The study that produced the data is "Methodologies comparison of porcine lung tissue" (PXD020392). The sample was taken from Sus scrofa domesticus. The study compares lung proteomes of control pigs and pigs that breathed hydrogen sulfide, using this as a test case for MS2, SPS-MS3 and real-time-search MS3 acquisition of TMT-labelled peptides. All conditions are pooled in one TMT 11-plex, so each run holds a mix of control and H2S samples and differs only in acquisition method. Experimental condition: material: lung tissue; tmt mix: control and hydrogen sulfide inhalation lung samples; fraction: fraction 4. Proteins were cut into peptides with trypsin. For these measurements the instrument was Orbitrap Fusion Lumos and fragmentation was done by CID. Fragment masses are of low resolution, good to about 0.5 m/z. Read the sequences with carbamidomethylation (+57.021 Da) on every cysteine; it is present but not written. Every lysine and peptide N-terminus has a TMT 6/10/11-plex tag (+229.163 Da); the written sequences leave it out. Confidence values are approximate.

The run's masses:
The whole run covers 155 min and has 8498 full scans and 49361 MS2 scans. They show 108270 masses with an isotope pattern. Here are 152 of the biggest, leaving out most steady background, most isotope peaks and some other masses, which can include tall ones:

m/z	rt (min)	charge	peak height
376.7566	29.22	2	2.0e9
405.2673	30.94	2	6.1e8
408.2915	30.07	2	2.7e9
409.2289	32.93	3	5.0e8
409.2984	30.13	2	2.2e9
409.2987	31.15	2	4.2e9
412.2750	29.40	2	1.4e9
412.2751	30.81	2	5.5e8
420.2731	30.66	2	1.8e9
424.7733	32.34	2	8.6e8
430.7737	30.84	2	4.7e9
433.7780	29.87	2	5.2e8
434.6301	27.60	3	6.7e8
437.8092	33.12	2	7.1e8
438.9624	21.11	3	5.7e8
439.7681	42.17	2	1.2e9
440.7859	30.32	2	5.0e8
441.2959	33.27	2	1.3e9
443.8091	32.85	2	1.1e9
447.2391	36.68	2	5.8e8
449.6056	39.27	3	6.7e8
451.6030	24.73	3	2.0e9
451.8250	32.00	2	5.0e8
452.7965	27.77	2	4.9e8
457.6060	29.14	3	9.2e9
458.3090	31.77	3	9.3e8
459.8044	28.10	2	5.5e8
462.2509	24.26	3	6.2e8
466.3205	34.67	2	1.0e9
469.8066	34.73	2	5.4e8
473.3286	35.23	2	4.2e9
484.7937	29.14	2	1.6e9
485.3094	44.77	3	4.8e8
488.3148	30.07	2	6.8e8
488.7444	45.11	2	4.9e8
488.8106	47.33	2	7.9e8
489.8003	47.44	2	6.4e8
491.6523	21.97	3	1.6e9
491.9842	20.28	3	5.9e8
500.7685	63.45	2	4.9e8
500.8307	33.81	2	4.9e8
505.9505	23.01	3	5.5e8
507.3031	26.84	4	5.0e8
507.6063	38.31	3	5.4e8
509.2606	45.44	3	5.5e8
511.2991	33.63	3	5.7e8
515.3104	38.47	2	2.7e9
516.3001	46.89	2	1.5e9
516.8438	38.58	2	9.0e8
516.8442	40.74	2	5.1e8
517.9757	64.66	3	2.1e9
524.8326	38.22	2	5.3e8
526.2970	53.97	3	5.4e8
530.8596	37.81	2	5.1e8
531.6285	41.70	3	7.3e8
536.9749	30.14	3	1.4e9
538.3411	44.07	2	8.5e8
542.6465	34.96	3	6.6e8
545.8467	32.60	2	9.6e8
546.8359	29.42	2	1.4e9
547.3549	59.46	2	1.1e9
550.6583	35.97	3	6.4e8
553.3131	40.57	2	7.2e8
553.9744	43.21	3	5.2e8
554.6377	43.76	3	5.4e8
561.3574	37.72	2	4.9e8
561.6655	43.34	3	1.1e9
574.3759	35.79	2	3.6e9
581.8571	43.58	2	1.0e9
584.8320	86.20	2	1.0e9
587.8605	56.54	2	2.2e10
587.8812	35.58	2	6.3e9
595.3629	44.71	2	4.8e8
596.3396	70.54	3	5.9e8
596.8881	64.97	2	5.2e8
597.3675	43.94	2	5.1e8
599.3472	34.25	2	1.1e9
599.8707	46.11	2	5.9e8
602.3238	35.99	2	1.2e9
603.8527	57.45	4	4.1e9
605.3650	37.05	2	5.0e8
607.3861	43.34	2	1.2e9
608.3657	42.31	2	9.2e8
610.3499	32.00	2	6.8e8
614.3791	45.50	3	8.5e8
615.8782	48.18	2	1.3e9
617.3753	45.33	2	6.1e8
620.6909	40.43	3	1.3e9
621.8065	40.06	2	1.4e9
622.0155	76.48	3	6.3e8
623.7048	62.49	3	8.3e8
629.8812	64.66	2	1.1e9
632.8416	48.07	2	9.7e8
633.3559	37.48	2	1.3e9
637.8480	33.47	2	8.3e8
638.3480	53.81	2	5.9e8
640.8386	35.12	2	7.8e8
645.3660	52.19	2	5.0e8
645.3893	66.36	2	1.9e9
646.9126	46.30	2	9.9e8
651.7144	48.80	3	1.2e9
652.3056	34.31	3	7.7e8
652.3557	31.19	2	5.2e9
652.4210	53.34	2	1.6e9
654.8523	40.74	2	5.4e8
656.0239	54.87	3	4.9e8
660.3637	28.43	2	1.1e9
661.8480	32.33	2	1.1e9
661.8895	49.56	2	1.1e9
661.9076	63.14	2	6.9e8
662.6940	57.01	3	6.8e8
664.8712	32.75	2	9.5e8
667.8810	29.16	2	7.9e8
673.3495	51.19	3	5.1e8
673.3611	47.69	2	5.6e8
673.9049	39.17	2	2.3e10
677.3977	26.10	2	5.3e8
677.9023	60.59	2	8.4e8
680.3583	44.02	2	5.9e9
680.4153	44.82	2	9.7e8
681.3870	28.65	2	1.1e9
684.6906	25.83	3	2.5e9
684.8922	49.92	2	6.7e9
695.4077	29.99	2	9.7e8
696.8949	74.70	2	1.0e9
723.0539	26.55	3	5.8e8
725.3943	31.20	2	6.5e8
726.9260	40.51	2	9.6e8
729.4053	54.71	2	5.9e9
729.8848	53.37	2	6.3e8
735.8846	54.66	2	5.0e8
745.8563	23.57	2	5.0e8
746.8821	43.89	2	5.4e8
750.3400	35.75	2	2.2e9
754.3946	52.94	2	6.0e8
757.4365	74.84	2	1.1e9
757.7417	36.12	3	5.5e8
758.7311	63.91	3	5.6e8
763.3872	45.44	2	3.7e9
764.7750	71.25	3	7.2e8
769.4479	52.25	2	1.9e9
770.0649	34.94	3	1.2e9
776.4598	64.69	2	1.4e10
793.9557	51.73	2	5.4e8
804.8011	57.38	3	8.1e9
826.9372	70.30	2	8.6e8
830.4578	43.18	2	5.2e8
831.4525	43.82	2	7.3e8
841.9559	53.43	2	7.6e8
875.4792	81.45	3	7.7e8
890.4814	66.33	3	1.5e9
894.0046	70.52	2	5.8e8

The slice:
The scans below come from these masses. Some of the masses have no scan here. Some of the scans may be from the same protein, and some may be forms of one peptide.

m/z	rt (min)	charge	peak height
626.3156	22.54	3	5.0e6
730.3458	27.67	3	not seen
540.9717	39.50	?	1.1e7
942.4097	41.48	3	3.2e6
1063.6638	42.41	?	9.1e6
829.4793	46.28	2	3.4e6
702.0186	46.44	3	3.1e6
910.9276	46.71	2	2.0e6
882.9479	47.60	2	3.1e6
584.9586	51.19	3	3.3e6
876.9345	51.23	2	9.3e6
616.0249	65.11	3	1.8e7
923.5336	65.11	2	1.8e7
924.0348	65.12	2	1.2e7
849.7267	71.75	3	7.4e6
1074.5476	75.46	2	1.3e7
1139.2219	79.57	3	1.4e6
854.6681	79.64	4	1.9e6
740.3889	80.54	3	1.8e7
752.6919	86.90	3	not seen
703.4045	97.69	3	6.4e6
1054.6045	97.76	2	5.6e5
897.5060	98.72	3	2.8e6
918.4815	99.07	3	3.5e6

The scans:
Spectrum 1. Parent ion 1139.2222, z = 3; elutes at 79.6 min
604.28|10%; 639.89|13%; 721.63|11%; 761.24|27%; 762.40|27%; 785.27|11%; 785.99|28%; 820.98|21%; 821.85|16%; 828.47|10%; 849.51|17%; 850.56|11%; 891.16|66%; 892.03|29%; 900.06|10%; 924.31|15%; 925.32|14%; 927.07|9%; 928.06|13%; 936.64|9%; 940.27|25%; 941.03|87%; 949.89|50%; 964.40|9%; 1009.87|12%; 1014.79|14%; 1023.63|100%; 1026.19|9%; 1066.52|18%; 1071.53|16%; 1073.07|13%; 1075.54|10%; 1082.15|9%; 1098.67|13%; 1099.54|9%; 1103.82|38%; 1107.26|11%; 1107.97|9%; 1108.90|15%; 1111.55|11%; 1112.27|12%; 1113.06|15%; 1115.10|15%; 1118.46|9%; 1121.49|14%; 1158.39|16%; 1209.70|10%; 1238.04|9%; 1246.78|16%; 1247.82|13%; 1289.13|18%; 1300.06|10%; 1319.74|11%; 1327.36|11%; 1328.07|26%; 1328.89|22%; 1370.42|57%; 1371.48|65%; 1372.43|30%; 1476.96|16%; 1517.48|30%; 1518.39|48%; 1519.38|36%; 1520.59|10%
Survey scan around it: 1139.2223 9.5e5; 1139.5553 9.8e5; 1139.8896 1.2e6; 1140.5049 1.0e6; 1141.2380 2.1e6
Identified fragments: 1370.42 (y11) | 949.89 (b15++) | 1517.48 (y12) | 761.24 (y6) | 820.98 (b12++) | 849.51 (b13++) | 1071.53 (b17++ or y8) | 1158.39 (y9) | 924.31 (y7) | 639.89 (b9++) | 785.27 (b11++) | 1075.54 (b7-NH3) | 900.06 (b14++) | 604.28 (b8++) | 964.40 (b6)
Best match: ELLLEHQDAYQAGTVFPDSFYPSICER picked at isotope +1 [secure]
Source protein: Phosphatidylinositol-glycan-specific phospholipase D (GPLD1, A0A8D0PKC0)

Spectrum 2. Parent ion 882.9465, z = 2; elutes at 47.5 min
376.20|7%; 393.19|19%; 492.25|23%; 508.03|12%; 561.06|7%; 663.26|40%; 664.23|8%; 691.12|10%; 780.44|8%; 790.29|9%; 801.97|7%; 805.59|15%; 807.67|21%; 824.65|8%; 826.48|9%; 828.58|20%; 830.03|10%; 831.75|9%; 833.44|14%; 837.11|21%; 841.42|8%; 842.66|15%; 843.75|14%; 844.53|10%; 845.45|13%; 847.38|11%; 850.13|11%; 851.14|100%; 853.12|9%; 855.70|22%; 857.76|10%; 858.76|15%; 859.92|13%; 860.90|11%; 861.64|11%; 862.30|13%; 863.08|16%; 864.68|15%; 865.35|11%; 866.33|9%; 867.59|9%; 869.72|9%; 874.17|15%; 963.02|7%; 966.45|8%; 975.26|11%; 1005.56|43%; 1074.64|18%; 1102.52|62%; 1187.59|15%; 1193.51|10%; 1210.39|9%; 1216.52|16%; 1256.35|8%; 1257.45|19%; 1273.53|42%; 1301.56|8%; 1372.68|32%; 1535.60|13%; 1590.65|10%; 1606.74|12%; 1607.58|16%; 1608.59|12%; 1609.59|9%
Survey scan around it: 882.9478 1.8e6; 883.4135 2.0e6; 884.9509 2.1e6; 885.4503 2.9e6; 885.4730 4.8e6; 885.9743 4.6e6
Identified fragments: 1102.52 (y9) | 1005.56 (y8) | 1273.53 (y11) | 663.26 (b4) | 1372.68 (y12) | 492.25 (b2) | 393.19 (b1) | 1074.64 (b8) | 1216.52 (y10) | 1187.59 (b9) | 874.17 (precursor-H2O++) | 847.38 (b6) | 1590.65 (b12) | 790.29 (y6) | 1301.56 (b10) | 664.23 (b4 isotope) | 561.06 (y4-NH3)
Best match: YVGNPSQVLNCER [secure]
Source protein: Nuclear pore complex protein Nup155 (A0A8D1QV09)

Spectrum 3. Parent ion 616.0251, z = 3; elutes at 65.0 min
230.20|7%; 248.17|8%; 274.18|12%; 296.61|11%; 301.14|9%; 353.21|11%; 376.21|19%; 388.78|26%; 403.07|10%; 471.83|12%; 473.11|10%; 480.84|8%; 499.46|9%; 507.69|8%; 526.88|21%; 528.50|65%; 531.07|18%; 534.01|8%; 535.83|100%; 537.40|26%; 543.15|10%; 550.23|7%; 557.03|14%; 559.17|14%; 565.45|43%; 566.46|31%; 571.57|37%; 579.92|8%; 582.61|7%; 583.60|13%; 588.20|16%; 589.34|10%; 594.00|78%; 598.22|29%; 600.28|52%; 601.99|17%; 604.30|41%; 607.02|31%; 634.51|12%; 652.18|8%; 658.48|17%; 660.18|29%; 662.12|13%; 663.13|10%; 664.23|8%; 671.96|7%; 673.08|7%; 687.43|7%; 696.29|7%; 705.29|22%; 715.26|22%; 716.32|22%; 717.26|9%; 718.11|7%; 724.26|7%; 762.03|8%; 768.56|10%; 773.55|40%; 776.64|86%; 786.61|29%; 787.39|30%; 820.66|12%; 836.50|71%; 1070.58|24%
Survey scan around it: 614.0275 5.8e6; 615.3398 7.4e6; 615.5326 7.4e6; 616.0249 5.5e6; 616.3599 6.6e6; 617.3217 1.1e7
Identified fragments: 535.83 (y9++) | 776.64 (b6) | 594.00 (b10++) | 836.50 (b14++) | 528.50 (b9-H2O++) | 773.55 (y14++ or y6) | 571.57 (y10++) | 787.39 (b13++) | 660.18 (y5) | 537.40 (b9++) | 1070.58 (y9) | 705.29 (b5) | 526.88 (y9-H2O++) | 531.07 (y4) | 658.48 (b11++) | 471.83 (b8-H2O++) | 274.18 (y2) | 403.07 (y3) | 301.14 (b1) | 480.84 (b8++) | 687.43 (b5-H2O)
Best match: APPPIAPSLLEQEVR [secure]
Source protein: MISP family member 3 (MISP3, F1SD56)

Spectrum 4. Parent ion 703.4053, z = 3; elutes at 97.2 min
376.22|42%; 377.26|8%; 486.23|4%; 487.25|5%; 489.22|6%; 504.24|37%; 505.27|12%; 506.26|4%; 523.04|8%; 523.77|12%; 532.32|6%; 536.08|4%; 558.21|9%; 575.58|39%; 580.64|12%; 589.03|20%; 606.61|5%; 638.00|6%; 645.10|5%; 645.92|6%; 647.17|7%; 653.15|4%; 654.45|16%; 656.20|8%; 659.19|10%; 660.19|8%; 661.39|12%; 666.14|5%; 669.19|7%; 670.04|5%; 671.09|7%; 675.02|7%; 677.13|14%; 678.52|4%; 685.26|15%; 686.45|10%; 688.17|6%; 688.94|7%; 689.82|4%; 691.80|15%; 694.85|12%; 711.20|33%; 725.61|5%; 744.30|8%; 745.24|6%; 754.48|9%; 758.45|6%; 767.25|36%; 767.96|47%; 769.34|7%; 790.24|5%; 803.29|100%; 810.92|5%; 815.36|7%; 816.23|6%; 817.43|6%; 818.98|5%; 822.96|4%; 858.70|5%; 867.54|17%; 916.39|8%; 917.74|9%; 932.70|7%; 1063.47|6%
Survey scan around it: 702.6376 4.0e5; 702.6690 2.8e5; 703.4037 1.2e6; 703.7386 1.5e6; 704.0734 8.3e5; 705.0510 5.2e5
Identified fragments: 803.29 (b13++) | 376.22 (y1) | 575.58 (y3) | 504.24 (y2) | 767.25 (b12++) | 711.20 (b11++) | 589.03 (b9++) | 505.27 (y2 isotope) | 558.21 (y3-NH3) | 916.39 (b7) | 377.26 (y1 isotope) | 744.30 (b5) | 815.36 (b6) | 1063.47 (b8) | 486.23 (y2-H2O)
Best match: TSQVVATFLDELAQK [secure]
Source protein: Thimet oligopeptidase (THOP1, P47788)

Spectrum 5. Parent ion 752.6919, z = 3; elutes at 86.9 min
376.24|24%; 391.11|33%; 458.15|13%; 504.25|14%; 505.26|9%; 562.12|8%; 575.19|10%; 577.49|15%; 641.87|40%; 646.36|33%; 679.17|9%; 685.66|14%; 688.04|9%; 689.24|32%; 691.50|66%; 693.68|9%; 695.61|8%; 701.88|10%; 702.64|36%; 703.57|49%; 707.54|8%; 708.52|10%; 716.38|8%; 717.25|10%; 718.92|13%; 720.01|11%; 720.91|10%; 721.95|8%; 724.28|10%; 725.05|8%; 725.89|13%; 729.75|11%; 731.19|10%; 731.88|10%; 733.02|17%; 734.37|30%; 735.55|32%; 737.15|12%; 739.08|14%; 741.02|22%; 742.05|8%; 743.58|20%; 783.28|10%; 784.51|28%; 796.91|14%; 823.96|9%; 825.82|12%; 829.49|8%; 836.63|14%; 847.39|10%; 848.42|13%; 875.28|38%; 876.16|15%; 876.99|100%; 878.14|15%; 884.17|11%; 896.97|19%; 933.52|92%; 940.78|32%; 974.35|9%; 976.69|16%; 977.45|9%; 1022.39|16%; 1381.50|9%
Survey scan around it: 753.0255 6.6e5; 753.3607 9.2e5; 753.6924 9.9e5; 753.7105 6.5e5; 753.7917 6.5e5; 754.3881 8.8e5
Identified fragments: 876.99 (b13++) | 933.52 (b14++) | 691.50 (b10++) | 641.87 (b9++) | 875.28 (y7) | 391.11 (y3) | 689.24 (y6 or b4) | 784.51 (y13++ or b11++) | 1022.39 (b7) | 577.49 (b8++) | 876.16 (y7 isotope) | 504.25 (y4) | 701.88 (y12-H2O++) | 575.19 (y5) | 974.35 (y8) | 1381.50 (b10)
Best match: AEQMFGEMEVWNAISER [secure]
Source protein: Pre-mRNA-processing factor 40 homolog A (PRPF40A, A0A8D1U8H9)

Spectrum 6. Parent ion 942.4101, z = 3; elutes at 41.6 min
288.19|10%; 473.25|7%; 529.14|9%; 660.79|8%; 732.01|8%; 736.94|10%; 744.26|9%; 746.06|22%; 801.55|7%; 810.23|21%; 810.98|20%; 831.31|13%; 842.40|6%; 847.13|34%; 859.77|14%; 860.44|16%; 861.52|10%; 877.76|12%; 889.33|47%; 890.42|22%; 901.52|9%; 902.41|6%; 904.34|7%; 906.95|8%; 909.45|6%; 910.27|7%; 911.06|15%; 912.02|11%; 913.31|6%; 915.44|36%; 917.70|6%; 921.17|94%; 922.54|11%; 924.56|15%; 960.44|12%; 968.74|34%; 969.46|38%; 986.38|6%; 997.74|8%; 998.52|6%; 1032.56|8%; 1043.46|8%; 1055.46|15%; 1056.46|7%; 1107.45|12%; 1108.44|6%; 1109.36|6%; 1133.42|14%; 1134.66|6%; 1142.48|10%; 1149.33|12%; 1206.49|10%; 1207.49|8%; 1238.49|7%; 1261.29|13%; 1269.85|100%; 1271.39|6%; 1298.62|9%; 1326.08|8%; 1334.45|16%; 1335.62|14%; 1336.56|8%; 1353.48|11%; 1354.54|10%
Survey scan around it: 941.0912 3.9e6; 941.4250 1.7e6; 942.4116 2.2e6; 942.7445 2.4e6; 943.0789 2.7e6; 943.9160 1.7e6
Identified fragments: 746.06 (b11++) | 810.23 (b12++) | 924.56 (b14-H2O++) | 859.77 (b13++) | 831.31 (y7) | 1107.45 (y9) | 960.44 (y8) | 1353.48 (b10) | 1354.54 (b10 isotope) | 1206.49 (y10) | 736.94 (y12++ or b11-H2O++) | 744.26 (y6) | 1326.08 (b21++) | 997.74 (b15++) | 1207.49 (y10 isotope) | 1032.56 (b16-H2O++) | 473.25 (b2) | 801.55 (b12-H2O++) | 1238.49 (b9) | 1109.36 (b8) | 986.38 (y17-H2O++) | 1108.44 (y9 isotope)
Best match: QDFSEGSEEDHEVM[+15.9949]ESPETLER [secure]
Source protein: Ribonuclease H2 subunit C (RNASEH2C, A0A4X1UL22)

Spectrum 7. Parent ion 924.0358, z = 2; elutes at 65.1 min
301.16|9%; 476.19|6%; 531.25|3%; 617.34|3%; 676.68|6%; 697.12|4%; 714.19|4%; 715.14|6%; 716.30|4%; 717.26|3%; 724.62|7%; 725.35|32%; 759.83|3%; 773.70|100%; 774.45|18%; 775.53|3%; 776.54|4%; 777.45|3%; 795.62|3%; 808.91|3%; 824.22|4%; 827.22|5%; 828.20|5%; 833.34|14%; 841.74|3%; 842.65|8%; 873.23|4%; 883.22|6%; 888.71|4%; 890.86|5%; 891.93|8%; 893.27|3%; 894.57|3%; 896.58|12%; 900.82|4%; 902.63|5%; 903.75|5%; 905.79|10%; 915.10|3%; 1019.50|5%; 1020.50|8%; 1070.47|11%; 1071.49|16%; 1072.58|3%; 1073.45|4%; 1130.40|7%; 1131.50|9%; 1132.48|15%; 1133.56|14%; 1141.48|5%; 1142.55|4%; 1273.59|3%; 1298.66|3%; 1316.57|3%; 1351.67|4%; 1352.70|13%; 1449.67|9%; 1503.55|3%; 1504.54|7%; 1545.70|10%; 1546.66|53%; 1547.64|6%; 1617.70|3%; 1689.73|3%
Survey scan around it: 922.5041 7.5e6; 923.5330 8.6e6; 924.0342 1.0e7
Identified fragments: 773.70 (y14++) | 725.35 (y13++) | 1070.47 (y9) | 1545.70 (y14) | 301.16 (b1) | 1141.48 (y10) | 776.54 (b6) | 1351.67 (y12) | 1142.55 (y10 isotope) | 1073.45 (b9) | 531.25 (y4)
Best match: APPPIAPSLLEQEVR picked at isotope +1 [probable]; APPPIAPSLLEQ[+0.9840]EVR [outside chance]
Source protein: MISP family member 3 (MISP3, F1SD56)

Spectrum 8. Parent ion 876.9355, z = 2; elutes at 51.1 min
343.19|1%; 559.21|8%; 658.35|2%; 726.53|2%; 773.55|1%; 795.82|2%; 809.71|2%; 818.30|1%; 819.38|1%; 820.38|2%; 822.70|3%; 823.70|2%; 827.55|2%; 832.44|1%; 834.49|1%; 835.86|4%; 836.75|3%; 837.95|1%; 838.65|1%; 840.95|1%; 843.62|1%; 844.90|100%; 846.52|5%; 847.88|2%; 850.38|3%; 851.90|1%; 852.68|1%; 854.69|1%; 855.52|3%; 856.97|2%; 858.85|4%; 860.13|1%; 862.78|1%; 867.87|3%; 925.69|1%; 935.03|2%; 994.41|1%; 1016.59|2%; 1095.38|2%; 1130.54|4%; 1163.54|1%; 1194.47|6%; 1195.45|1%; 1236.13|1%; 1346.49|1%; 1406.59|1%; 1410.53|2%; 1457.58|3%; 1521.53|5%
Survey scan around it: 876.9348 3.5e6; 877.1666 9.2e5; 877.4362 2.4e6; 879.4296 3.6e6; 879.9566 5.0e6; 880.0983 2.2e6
Identified fragments: 559.21 (b3) | 1194.47 (y12) | 846.52 (b6) | 1521.53 (b13) | 867.87 (precursor-H2O++) | 850.38 (y8) | 1016.59 (b8) | 1410.53 (y14) | 1095.38 (y11) | 1195.45 (y12 isotope)
Best match: ITDVTSGLM[+15.9949]GGEDGR [secure]
Source protein: Phosphatidylinositol-glycan-specific phospholipase D (GPLD1, A0A8D0PKC0)

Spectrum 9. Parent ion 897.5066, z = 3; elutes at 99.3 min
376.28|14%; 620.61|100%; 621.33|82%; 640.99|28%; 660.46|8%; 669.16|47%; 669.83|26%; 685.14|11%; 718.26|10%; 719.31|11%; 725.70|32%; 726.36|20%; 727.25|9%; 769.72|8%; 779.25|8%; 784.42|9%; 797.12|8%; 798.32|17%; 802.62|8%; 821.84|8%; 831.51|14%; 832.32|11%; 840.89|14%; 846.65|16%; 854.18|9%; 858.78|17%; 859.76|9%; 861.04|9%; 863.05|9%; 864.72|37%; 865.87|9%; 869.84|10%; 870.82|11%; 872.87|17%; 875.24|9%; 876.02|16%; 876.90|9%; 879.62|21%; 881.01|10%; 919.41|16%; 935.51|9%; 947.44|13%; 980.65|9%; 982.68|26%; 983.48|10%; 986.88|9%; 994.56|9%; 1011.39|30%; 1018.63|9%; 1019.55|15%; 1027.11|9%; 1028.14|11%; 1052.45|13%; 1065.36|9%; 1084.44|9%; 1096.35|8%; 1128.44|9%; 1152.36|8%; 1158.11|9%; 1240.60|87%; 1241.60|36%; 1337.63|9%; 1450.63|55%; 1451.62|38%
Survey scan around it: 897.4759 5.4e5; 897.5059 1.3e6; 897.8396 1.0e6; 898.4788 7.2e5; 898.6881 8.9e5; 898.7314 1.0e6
Identified fragments: 1240.60 (y9) | 621.33 (y9++) | 1450.63 (b11) | 669.16 (b10++) | 1451.62 (b11 isotope) | 1241.60 (y9 isotope) | 725.70 (b11++) | 872.87 (b14++) | 376.28 (y1) | 947.44 (y6) | 1052.45 (b7) | 719.31 (y4) | 718.26 (b4) | 1158.11 (b19++) | 986.88 (y16++ or b16++) | 1337.63 (b10) | 660.46 (b10-H2O++)
Best match: VYLIYGNDLGLPPVDLDLDK [probable]
Source protein: Phosphatidylinositol-glycan-specific phospholipase D (GPLD1, A0A8D0PKC0)

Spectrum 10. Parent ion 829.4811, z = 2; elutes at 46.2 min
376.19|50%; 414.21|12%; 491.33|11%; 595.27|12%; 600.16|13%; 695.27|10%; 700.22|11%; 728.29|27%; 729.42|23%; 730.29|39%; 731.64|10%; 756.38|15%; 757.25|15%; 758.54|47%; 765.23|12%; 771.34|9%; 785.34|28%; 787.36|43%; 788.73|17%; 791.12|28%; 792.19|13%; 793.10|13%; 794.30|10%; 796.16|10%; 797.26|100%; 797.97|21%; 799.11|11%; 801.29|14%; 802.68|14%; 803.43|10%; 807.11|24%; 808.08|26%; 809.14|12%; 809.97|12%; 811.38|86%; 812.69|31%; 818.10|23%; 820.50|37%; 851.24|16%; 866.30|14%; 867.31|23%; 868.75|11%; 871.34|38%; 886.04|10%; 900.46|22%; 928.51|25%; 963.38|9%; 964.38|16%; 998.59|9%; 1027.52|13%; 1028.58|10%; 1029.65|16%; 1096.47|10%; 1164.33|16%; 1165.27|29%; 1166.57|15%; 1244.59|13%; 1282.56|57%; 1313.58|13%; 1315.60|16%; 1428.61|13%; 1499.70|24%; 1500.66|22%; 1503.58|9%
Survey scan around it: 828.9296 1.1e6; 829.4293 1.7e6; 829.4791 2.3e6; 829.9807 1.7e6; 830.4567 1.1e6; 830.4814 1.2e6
Identified fragments: 1282.56 (b11) | 376.19 (y1) | 758.54 (b5) | 787.36 (y6) | 730.29 (y5) | 871.34 (b6) | 820.50 (precursor-H2O++) | 928.51 (b7) | 900.46 (y7) | 1315.60 (y11) | 1029.65 (y8) | 1244.59 (y10) | 414.21 (b2) | 491.33 (y2) | 1096.47 (b9)
Best match: LASQELGPAADK [secure]
Source protein: BICD cargo adaptor 2 (BICD2, A0A287AJT8)

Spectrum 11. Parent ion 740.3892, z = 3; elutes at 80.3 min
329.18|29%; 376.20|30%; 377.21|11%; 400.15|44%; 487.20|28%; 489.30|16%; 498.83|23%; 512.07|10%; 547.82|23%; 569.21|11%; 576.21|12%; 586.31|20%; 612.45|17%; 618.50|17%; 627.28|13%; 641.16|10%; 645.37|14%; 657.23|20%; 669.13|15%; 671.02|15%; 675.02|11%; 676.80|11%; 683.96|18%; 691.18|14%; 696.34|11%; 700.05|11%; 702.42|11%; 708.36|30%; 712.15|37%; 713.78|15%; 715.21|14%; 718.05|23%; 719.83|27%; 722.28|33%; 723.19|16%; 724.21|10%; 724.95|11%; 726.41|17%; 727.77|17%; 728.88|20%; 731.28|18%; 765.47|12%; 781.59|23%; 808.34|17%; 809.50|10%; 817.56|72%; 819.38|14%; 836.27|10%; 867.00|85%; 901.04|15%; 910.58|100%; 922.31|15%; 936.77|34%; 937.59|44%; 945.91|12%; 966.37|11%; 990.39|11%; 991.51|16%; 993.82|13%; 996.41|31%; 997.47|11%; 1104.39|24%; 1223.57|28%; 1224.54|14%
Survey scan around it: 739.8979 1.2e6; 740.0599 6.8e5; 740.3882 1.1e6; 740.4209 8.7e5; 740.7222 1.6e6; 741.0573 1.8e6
Identified fragments: 910.58 (b15++) | 867.00 (b14++) | 817.56 (b13++) | 400.15 (y4) | 996.41 (y10) | 329.18 (y3) | 487.20 (y5) | 1223.57 (b9) | 498.83 (y10++) | 586.31 (y6) | 657.23 (y7) | 808.34 (b13-H2O++) | 612.45 (b9++) | 1224.54 (b9 isotope) | 819.38 (b5) | 627.28 (y13++) | 945.91 (b16++) | 765.47 (y15++) | 569.21 (y6-NH3) | 997.47 (y10 isotope) | 966.37 (b6)
Best match: AFLEEFGAEPELAVSAPGR [secure]
Source protein: Galactokinase (GALK1, A0A5G2QDU1)

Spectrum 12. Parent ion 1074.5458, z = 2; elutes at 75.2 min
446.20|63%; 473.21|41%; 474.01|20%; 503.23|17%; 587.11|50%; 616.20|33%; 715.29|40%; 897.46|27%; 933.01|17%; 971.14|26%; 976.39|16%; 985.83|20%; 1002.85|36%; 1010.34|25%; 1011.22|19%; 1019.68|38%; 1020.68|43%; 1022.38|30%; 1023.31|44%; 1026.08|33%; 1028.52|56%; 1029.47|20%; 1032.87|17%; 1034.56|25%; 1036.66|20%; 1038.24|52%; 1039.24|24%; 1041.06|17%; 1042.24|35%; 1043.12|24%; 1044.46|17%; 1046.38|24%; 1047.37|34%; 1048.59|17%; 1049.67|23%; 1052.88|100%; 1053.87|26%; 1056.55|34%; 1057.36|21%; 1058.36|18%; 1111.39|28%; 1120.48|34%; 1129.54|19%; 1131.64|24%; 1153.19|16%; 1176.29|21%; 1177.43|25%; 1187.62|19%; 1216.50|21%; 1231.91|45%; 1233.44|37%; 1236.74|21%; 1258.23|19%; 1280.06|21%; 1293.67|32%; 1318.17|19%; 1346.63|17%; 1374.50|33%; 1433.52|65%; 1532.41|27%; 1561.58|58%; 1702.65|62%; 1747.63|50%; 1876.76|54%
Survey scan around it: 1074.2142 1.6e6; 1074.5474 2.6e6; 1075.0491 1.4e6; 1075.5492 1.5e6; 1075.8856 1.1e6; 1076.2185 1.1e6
Identified fragments: 1433.52 (y13) | 446.20 (b2) | 1702.65 (y16) | 1561.58 (b13) | 1028.52 (b8) | 1876.76 (b16) | 587.11 (y5) | 1747.63 (b15) | 715.29 (b5) | 1233.44 (y11) | 1120.48 (y10) | 616.20 (b4) | 897.46 (b7-H2O) | 1010.34 (b8-H2O) | 1029.47 (b8 isotope) | 1011.22 (b8-H2O isotope) | 1129.54 (b9) | 1346.63 (y12) | 503.23 (b3)
Best match: TDGLVSLLTTSEDADEPR [secure]
Source protein: Galactokinase (GALK1, A0A5G2QDU1)

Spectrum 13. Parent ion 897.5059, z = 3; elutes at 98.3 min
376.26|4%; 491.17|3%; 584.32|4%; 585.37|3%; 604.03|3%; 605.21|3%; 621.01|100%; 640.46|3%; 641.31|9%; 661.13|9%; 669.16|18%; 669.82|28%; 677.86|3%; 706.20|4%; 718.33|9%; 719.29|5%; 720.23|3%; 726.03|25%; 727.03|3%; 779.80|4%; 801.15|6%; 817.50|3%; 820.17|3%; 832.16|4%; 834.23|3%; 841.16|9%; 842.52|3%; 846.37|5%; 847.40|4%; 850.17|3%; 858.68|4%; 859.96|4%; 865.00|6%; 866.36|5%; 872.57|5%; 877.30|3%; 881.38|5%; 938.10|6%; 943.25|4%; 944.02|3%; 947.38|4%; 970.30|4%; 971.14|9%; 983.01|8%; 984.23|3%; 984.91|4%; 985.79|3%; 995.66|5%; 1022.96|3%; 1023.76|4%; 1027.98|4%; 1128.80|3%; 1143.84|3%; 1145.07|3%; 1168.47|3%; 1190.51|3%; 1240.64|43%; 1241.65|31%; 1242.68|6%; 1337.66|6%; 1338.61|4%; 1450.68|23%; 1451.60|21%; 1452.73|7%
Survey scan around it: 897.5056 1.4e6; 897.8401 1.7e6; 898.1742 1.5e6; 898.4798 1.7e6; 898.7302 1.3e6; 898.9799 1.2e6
Same precursor as scan 9. The peaks in common include that scan's b10, b11, b11++, b14++, y1, y6, y9 and y9++.
Identified fragments: 621.01 (y9++) | 1240.64 (y9) | 1241.65 (y9 isotope) | 669.82 (b10++) | 726.03 (b11++) | 1450.68 (b11) | 1451.60 (b11 isotope) | 641.31 (b9++) | 718.33 (b4) | 1337.66 (b10) | 881.38 (b5) | 872.57 (b14++) | 376.26 (y1) | 1338.61 (b10 isotope) | 947.38 (y6) | 491.17 (y2)
Best match: VYLIYGNDLGLPPVDLDLDK [secure]
Source protein: Phosphatidylinositol-glycan-specific phospholipase D (GPLD1, A0A8D0PKC0)

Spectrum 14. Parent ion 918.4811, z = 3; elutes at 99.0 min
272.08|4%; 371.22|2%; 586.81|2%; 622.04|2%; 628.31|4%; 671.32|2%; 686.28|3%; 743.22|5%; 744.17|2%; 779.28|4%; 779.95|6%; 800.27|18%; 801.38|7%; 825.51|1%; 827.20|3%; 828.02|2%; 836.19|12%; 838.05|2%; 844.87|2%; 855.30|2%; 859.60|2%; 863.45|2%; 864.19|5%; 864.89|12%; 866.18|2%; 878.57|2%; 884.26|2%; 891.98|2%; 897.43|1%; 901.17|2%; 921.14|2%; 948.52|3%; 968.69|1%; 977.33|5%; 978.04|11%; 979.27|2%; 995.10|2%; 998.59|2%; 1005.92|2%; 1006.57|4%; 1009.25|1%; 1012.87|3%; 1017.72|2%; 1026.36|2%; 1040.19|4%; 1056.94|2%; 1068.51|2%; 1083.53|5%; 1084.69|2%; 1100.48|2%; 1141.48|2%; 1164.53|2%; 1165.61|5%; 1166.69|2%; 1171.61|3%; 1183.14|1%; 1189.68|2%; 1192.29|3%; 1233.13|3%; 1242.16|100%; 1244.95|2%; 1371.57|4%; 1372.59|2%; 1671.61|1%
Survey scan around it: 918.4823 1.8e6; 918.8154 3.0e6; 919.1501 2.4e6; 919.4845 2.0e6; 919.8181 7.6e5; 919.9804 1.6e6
Identified fragments: 800.27 (y7) | 836.19 (b14++) | 864.89 (b15++) | 801.38 (y7 isotope) | 1083.53 (y10) | 743.22 (y6) | 1371.57 (b12) | 272.08 (y2) | 628.31 (y5) | 779.28 (b13++) | 948.52 (y17++) | 686.28 (b12++) | 1192.29 (b21++) | 1171.61 (b10) | 1005.92 (b18++) | 1372.59 (b12 isotope) | 891.98 (y16++) | 1100.48 (b9) | 371.22 (y3) | 1084.69 (y10 isotope) | 744.17 (y6 isotope)
Best match: LGGDSAQLEAAEWLGLLGDEQVPR [secure]
Source protein: Alpha-aminoadipic semialdehyde synthase, mitochondrial (AASS, A0A8D0YUY5)

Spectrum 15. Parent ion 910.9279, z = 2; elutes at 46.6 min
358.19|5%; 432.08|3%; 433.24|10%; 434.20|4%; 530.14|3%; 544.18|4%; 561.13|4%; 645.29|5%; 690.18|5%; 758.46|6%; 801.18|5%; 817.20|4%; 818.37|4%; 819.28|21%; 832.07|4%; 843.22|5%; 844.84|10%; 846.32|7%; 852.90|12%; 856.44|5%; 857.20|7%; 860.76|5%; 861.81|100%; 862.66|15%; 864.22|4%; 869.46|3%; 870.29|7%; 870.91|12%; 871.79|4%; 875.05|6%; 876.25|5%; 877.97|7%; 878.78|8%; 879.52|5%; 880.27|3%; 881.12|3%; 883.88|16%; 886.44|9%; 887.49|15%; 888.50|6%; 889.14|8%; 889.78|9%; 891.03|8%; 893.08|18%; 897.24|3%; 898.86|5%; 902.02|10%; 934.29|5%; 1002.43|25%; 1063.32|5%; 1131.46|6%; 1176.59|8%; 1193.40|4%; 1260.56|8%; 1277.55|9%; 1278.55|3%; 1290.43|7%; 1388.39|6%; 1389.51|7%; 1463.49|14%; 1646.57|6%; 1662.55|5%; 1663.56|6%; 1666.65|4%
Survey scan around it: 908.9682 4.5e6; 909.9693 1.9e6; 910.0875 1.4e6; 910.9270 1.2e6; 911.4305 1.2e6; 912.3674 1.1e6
Identified fragments: 1002.43 (b6) | 819.28 (y6) | 887.49 (b5) | 1463.49 (y11) | 902.02 (precursor-H2O++) | 1277.55 (y10) | 1176.59 (y9) | 870.29 (b5-NH3) | 1389.51 (b9) | 1131.46 (b7) | 888.50 (b5 isotope) | 1646.57 (b11) | 758.46 (b4) | 934.29 (y7) | 801.18 (y6-H2O) | 358.19 (b1) | 690.18 (y5) | 1063.32 (y8) | 645.29 (b3) | 561.13 (y4) | 869.46 (b5-H2O) | 1278.55 (y10 isotope) | 432.08 (y3)
Best match: QWTLEDEEEQER [secure]
Source protein: Ladinin 1 (A0A8D1VGL3)

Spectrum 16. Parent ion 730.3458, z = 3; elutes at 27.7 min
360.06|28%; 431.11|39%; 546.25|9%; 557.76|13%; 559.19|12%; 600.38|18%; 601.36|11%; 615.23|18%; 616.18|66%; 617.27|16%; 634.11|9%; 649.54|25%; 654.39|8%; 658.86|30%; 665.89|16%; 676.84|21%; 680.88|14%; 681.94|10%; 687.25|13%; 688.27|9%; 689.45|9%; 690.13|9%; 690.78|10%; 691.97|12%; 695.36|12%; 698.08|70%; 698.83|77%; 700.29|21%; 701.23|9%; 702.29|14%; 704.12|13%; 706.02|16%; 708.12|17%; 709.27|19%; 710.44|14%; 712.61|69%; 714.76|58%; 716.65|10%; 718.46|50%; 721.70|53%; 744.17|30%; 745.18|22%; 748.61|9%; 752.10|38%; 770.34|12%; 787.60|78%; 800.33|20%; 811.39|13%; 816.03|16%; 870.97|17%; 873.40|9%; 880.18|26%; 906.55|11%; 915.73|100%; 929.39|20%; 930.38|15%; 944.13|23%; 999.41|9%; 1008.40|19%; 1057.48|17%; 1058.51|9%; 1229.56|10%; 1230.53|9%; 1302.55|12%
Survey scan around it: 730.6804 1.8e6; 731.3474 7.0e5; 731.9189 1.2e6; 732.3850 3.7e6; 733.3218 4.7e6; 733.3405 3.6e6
Identified fragments: 915.73 (y18++ or b16++) | 787.60 (b13++) | 616.18 (y6) | 721.70 (y15-H2O++) | 431.11 (y4) | 752.10 (b12++) | 744.17 (y8) | 658.86 (b10++) | 360.06 (y3) | 944.13 (b17++) | 929.39 (b6) | 800.33 (b5) | 600.38 (b3) | 615.23 (b9++) | 1057.48 (b7) | 870.97 (b15-H2O++) | 816.03 (b14++) | 617.27 (y6 isotope) | 557.76 (y12-H2O++ or b8++) | 687.25 (y7) | 559.19 (y5) | 695.36 (y14++) | 1229.56 (b9) | 1230.53 (b9 isotope) | 1058.51 (b7 isotope) | 873.40 (y9)
Best match: EQLEAEQGDSEGAGQAGQR [secure]
Source protein: Ladinin 1 (A0A8D1VGL3)

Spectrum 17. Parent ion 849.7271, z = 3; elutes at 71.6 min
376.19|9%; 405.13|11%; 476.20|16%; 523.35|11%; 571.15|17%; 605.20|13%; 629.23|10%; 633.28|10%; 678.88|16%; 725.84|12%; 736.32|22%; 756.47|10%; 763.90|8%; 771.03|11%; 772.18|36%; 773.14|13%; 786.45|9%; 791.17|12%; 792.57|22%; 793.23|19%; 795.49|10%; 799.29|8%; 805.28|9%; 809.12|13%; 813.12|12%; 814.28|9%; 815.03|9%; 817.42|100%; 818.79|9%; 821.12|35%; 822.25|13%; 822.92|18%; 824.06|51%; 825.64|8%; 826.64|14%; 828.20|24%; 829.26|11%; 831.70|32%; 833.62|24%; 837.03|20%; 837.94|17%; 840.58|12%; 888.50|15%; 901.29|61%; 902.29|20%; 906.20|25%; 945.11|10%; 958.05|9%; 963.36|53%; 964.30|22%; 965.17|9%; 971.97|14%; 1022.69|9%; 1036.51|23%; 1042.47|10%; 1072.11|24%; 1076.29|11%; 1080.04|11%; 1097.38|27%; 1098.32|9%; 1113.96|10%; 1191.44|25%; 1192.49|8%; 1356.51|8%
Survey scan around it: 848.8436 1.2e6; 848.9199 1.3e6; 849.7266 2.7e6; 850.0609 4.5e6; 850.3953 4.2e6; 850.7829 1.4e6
Identified fragments: 901.29 (b6) | 963.36 (y8) | 824.06 (y14++) | 772.18 (b5) | 821.12 (b13++) | 1097.38 (b8) | 906.20 (y7) | 1191.44 (y10) | 1072.11 (b17++) | 1036.51 (b16++) | 736.32 (b11++) | 964.30 (y8 isotope) | 902.29 (b6 isotope) | 678.88 (b10++) | 476.20 (y4) | 888.50 (y15++) | 971.97 (b15++) | 773.14 (b5 isotope) | 605.20 (y5) | 725.84 (y12++) | 791.17 (y6) | 1076.29 (y9) | 405.13 (y3) | 1098.32 (b8 isotope) | 1192.49 (y10 isotope) | 1356.51 (b10)
Best match: ECPGVEPVCVDLGDWEATER [secure]
Source protein: L-xylulose reductase (A0A8D1S7P3)

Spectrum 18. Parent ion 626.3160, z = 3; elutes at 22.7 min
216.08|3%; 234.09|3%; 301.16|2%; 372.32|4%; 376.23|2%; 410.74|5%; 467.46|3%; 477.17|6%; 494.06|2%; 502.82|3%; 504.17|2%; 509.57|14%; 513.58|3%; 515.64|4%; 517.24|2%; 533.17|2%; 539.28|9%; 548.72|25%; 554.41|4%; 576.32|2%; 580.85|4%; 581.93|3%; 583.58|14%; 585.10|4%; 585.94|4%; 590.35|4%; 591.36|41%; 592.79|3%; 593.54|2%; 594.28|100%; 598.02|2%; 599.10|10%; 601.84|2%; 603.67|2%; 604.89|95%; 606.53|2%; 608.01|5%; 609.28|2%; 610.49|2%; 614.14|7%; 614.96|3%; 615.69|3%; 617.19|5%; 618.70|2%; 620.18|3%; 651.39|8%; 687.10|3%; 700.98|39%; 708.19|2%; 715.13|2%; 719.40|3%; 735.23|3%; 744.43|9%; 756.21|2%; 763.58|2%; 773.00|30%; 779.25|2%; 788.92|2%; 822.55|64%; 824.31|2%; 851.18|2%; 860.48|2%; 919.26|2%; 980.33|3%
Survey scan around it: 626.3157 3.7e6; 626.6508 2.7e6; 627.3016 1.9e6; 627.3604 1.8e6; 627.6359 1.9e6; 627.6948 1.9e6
Identified fragments: 594.28 (b4-H2O) | 822.55 (b15++) | 591.36 (b16+++) | 700.98 (b12++) | 773.00 (b14++) | 548.72 (b15+++) | 744.43 (b13++) | 651.39 (b11++) | 477.17 (y5) | 234.09 (y2) | 216.08 (y2-H2O) | 502.82 (b8++) | 576.32 (y6) | 788.92 (y16++)
Best match: ASSHHAPSPEAVSGVQS [secure]
Source protein: PNKD metallo-beta-lactamase domain containing (PNKD, A0A8D1ITD1)

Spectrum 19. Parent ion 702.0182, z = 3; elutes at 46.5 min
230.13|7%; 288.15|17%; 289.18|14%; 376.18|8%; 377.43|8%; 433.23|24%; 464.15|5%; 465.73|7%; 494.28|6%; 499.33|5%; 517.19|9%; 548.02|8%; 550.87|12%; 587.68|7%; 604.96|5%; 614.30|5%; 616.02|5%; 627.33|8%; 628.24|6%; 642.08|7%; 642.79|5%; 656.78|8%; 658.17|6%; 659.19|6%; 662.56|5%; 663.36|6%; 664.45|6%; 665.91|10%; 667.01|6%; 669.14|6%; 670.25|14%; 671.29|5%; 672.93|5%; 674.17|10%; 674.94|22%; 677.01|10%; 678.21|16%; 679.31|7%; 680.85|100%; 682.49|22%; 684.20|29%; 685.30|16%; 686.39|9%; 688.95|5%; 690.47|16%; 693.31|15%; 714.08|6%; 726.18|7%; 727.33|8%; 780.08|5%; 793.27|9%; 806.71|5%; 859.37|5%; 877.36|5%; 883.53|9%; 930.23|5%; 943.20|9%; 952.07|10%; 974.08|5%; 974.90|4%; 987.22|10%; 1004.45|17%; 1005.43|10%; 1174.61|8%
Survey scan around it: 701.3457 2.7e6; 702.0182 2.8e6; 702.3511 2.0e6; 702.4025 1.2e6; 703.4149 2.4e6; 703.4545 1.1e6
Identified fragments: 680.85 (y12-H2O++) | 1004.45 (b7) | 678.21 (y6) | 550.87 (y10++) | 987.22 (y9) | 1005.43 (b7 isotope) | 793.27 (y7) | 656.78 (b10++) | 627.33 (b4) | 1174.61 (b9) | 465.73 (y8++) | 679.31 (y6 isotope) | 587.68 (b9++) | 494.28 (y9++) | 930.23 (y8) | 499.33 (b3)
Best match: GVIQVYDLGHDGQGM[+15.9949]NR [secure]
Source protein: Nuclear pore complex protein Nup155 (A0A8D1QV09)

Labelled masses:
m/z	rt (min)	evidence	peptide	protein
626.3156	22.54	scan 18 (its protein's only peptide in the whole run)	ASSHHAPSPEAVSGVQS	PNKD (rests on one peptide)
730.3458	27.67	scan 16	EQLEAEQGDSEGAGQAGQR	Ladinin 1 (A0A8D1VGL3)
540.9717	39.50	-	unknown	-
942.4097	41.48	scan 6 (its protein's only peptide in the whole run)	QDFSEGSEEDHEVM[+15.9949]ESPETLER	RNASEH2C (rests on one peptide)
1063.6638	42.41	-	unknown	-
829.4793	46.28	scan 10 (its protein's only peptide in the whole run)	LASQELGPAADK	BICD2 (rests on one peptide)
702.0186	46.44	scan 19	GVIQVYDLGHDGQGM[+15.9949]NR	Nuclear pore complex protein Nup155 (A0A8D1QV09)
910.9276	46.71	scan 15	QWTLEDEEEQER	Ladinin 1 (A0A8D1VGL3)
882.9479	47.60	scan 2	YVGNPSQVLNCER	Nuclear pore complex protein Nup155 (A0A8D1QV09)
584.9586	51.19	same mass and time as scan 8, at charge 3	ITDVTSGLM[+15.9949]GGEDGR	GPLD1
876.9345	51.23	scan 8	ITDVTSGLM[+15.9949]GGEDGR	GPLD1
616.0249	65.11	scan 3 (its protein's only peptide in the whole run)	APPPIAPSLLEQEVR	MISP3 (rests on one peptide)
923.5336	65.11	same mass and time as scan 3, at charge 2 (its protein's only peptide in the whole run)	APPPIAPSLLEQEVR	MISP3 (rests on one peptide)
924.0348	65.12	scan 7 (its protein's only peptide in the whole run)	APPPIAPSLLEQEVR picked at isotope +1	MISP3 (rests on one peptide)
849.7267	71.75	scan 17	ECPGVEPVCVDLGDWEATER	L-xylulose reductase (A0A8D1S7P3)
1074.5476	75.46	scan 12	TDGLVSLLTTSEDADEPR	GALK1
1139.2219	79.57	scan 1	ELLLEHQDAYQAGTVFPDSFYPSICER picked at isotope +1	GPLD1
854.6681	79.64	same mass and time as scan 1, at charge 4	ELLLEHQDAYQAGTVFPDSFYPSICER picked at isotope +1	GPLD1
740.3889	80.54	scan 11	AFLEEFGAEPELAVSAPGR	GALK1
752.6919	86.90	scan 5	AEQMFGEMEVWNAISER	PRPF40A
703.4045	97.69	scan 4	TSQVVATFLDELAQK	THOP1
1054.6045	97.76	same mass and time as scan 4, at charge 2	TSQVVATFLDELAQK	THOP1
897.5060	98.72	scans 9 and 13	VYLIYGNDLGLPPVDLDLDK	GPLD1
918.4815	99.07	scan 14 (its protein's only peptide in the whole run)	LGGDSAQLEAAEWLGLLGDEQVPR	AASS (rests on one peptide)

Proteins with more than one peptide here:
- Scans 1, 8, 9 and 13: 3 peptides of Phosphatidylinositol-glycan-specific phospholipase D (GPLD1, A0A8D0PKC0). These scans cover residues 117-143, 482-501 and 809-823 of its 906 residues.
- Scans 2 and 19: 2 peptides of Nuclear pore complex protein Nup155 (A0A8D1QV09). These scans cover residues 356-372 and 1393-1405 of its 1450 residues.
- Scans 11 and 12: 2 peptides of Galactokinase (GALK1, A0A5G2QDU1). These scans cover residues 19-37 and 69-86 of its 414 residues.
- Scans 15 and 16: 2 peptides of Ladinin 1 (A0A8D1VGL3). These scans cover residues 78-89 and 171-189 of its 950 residues.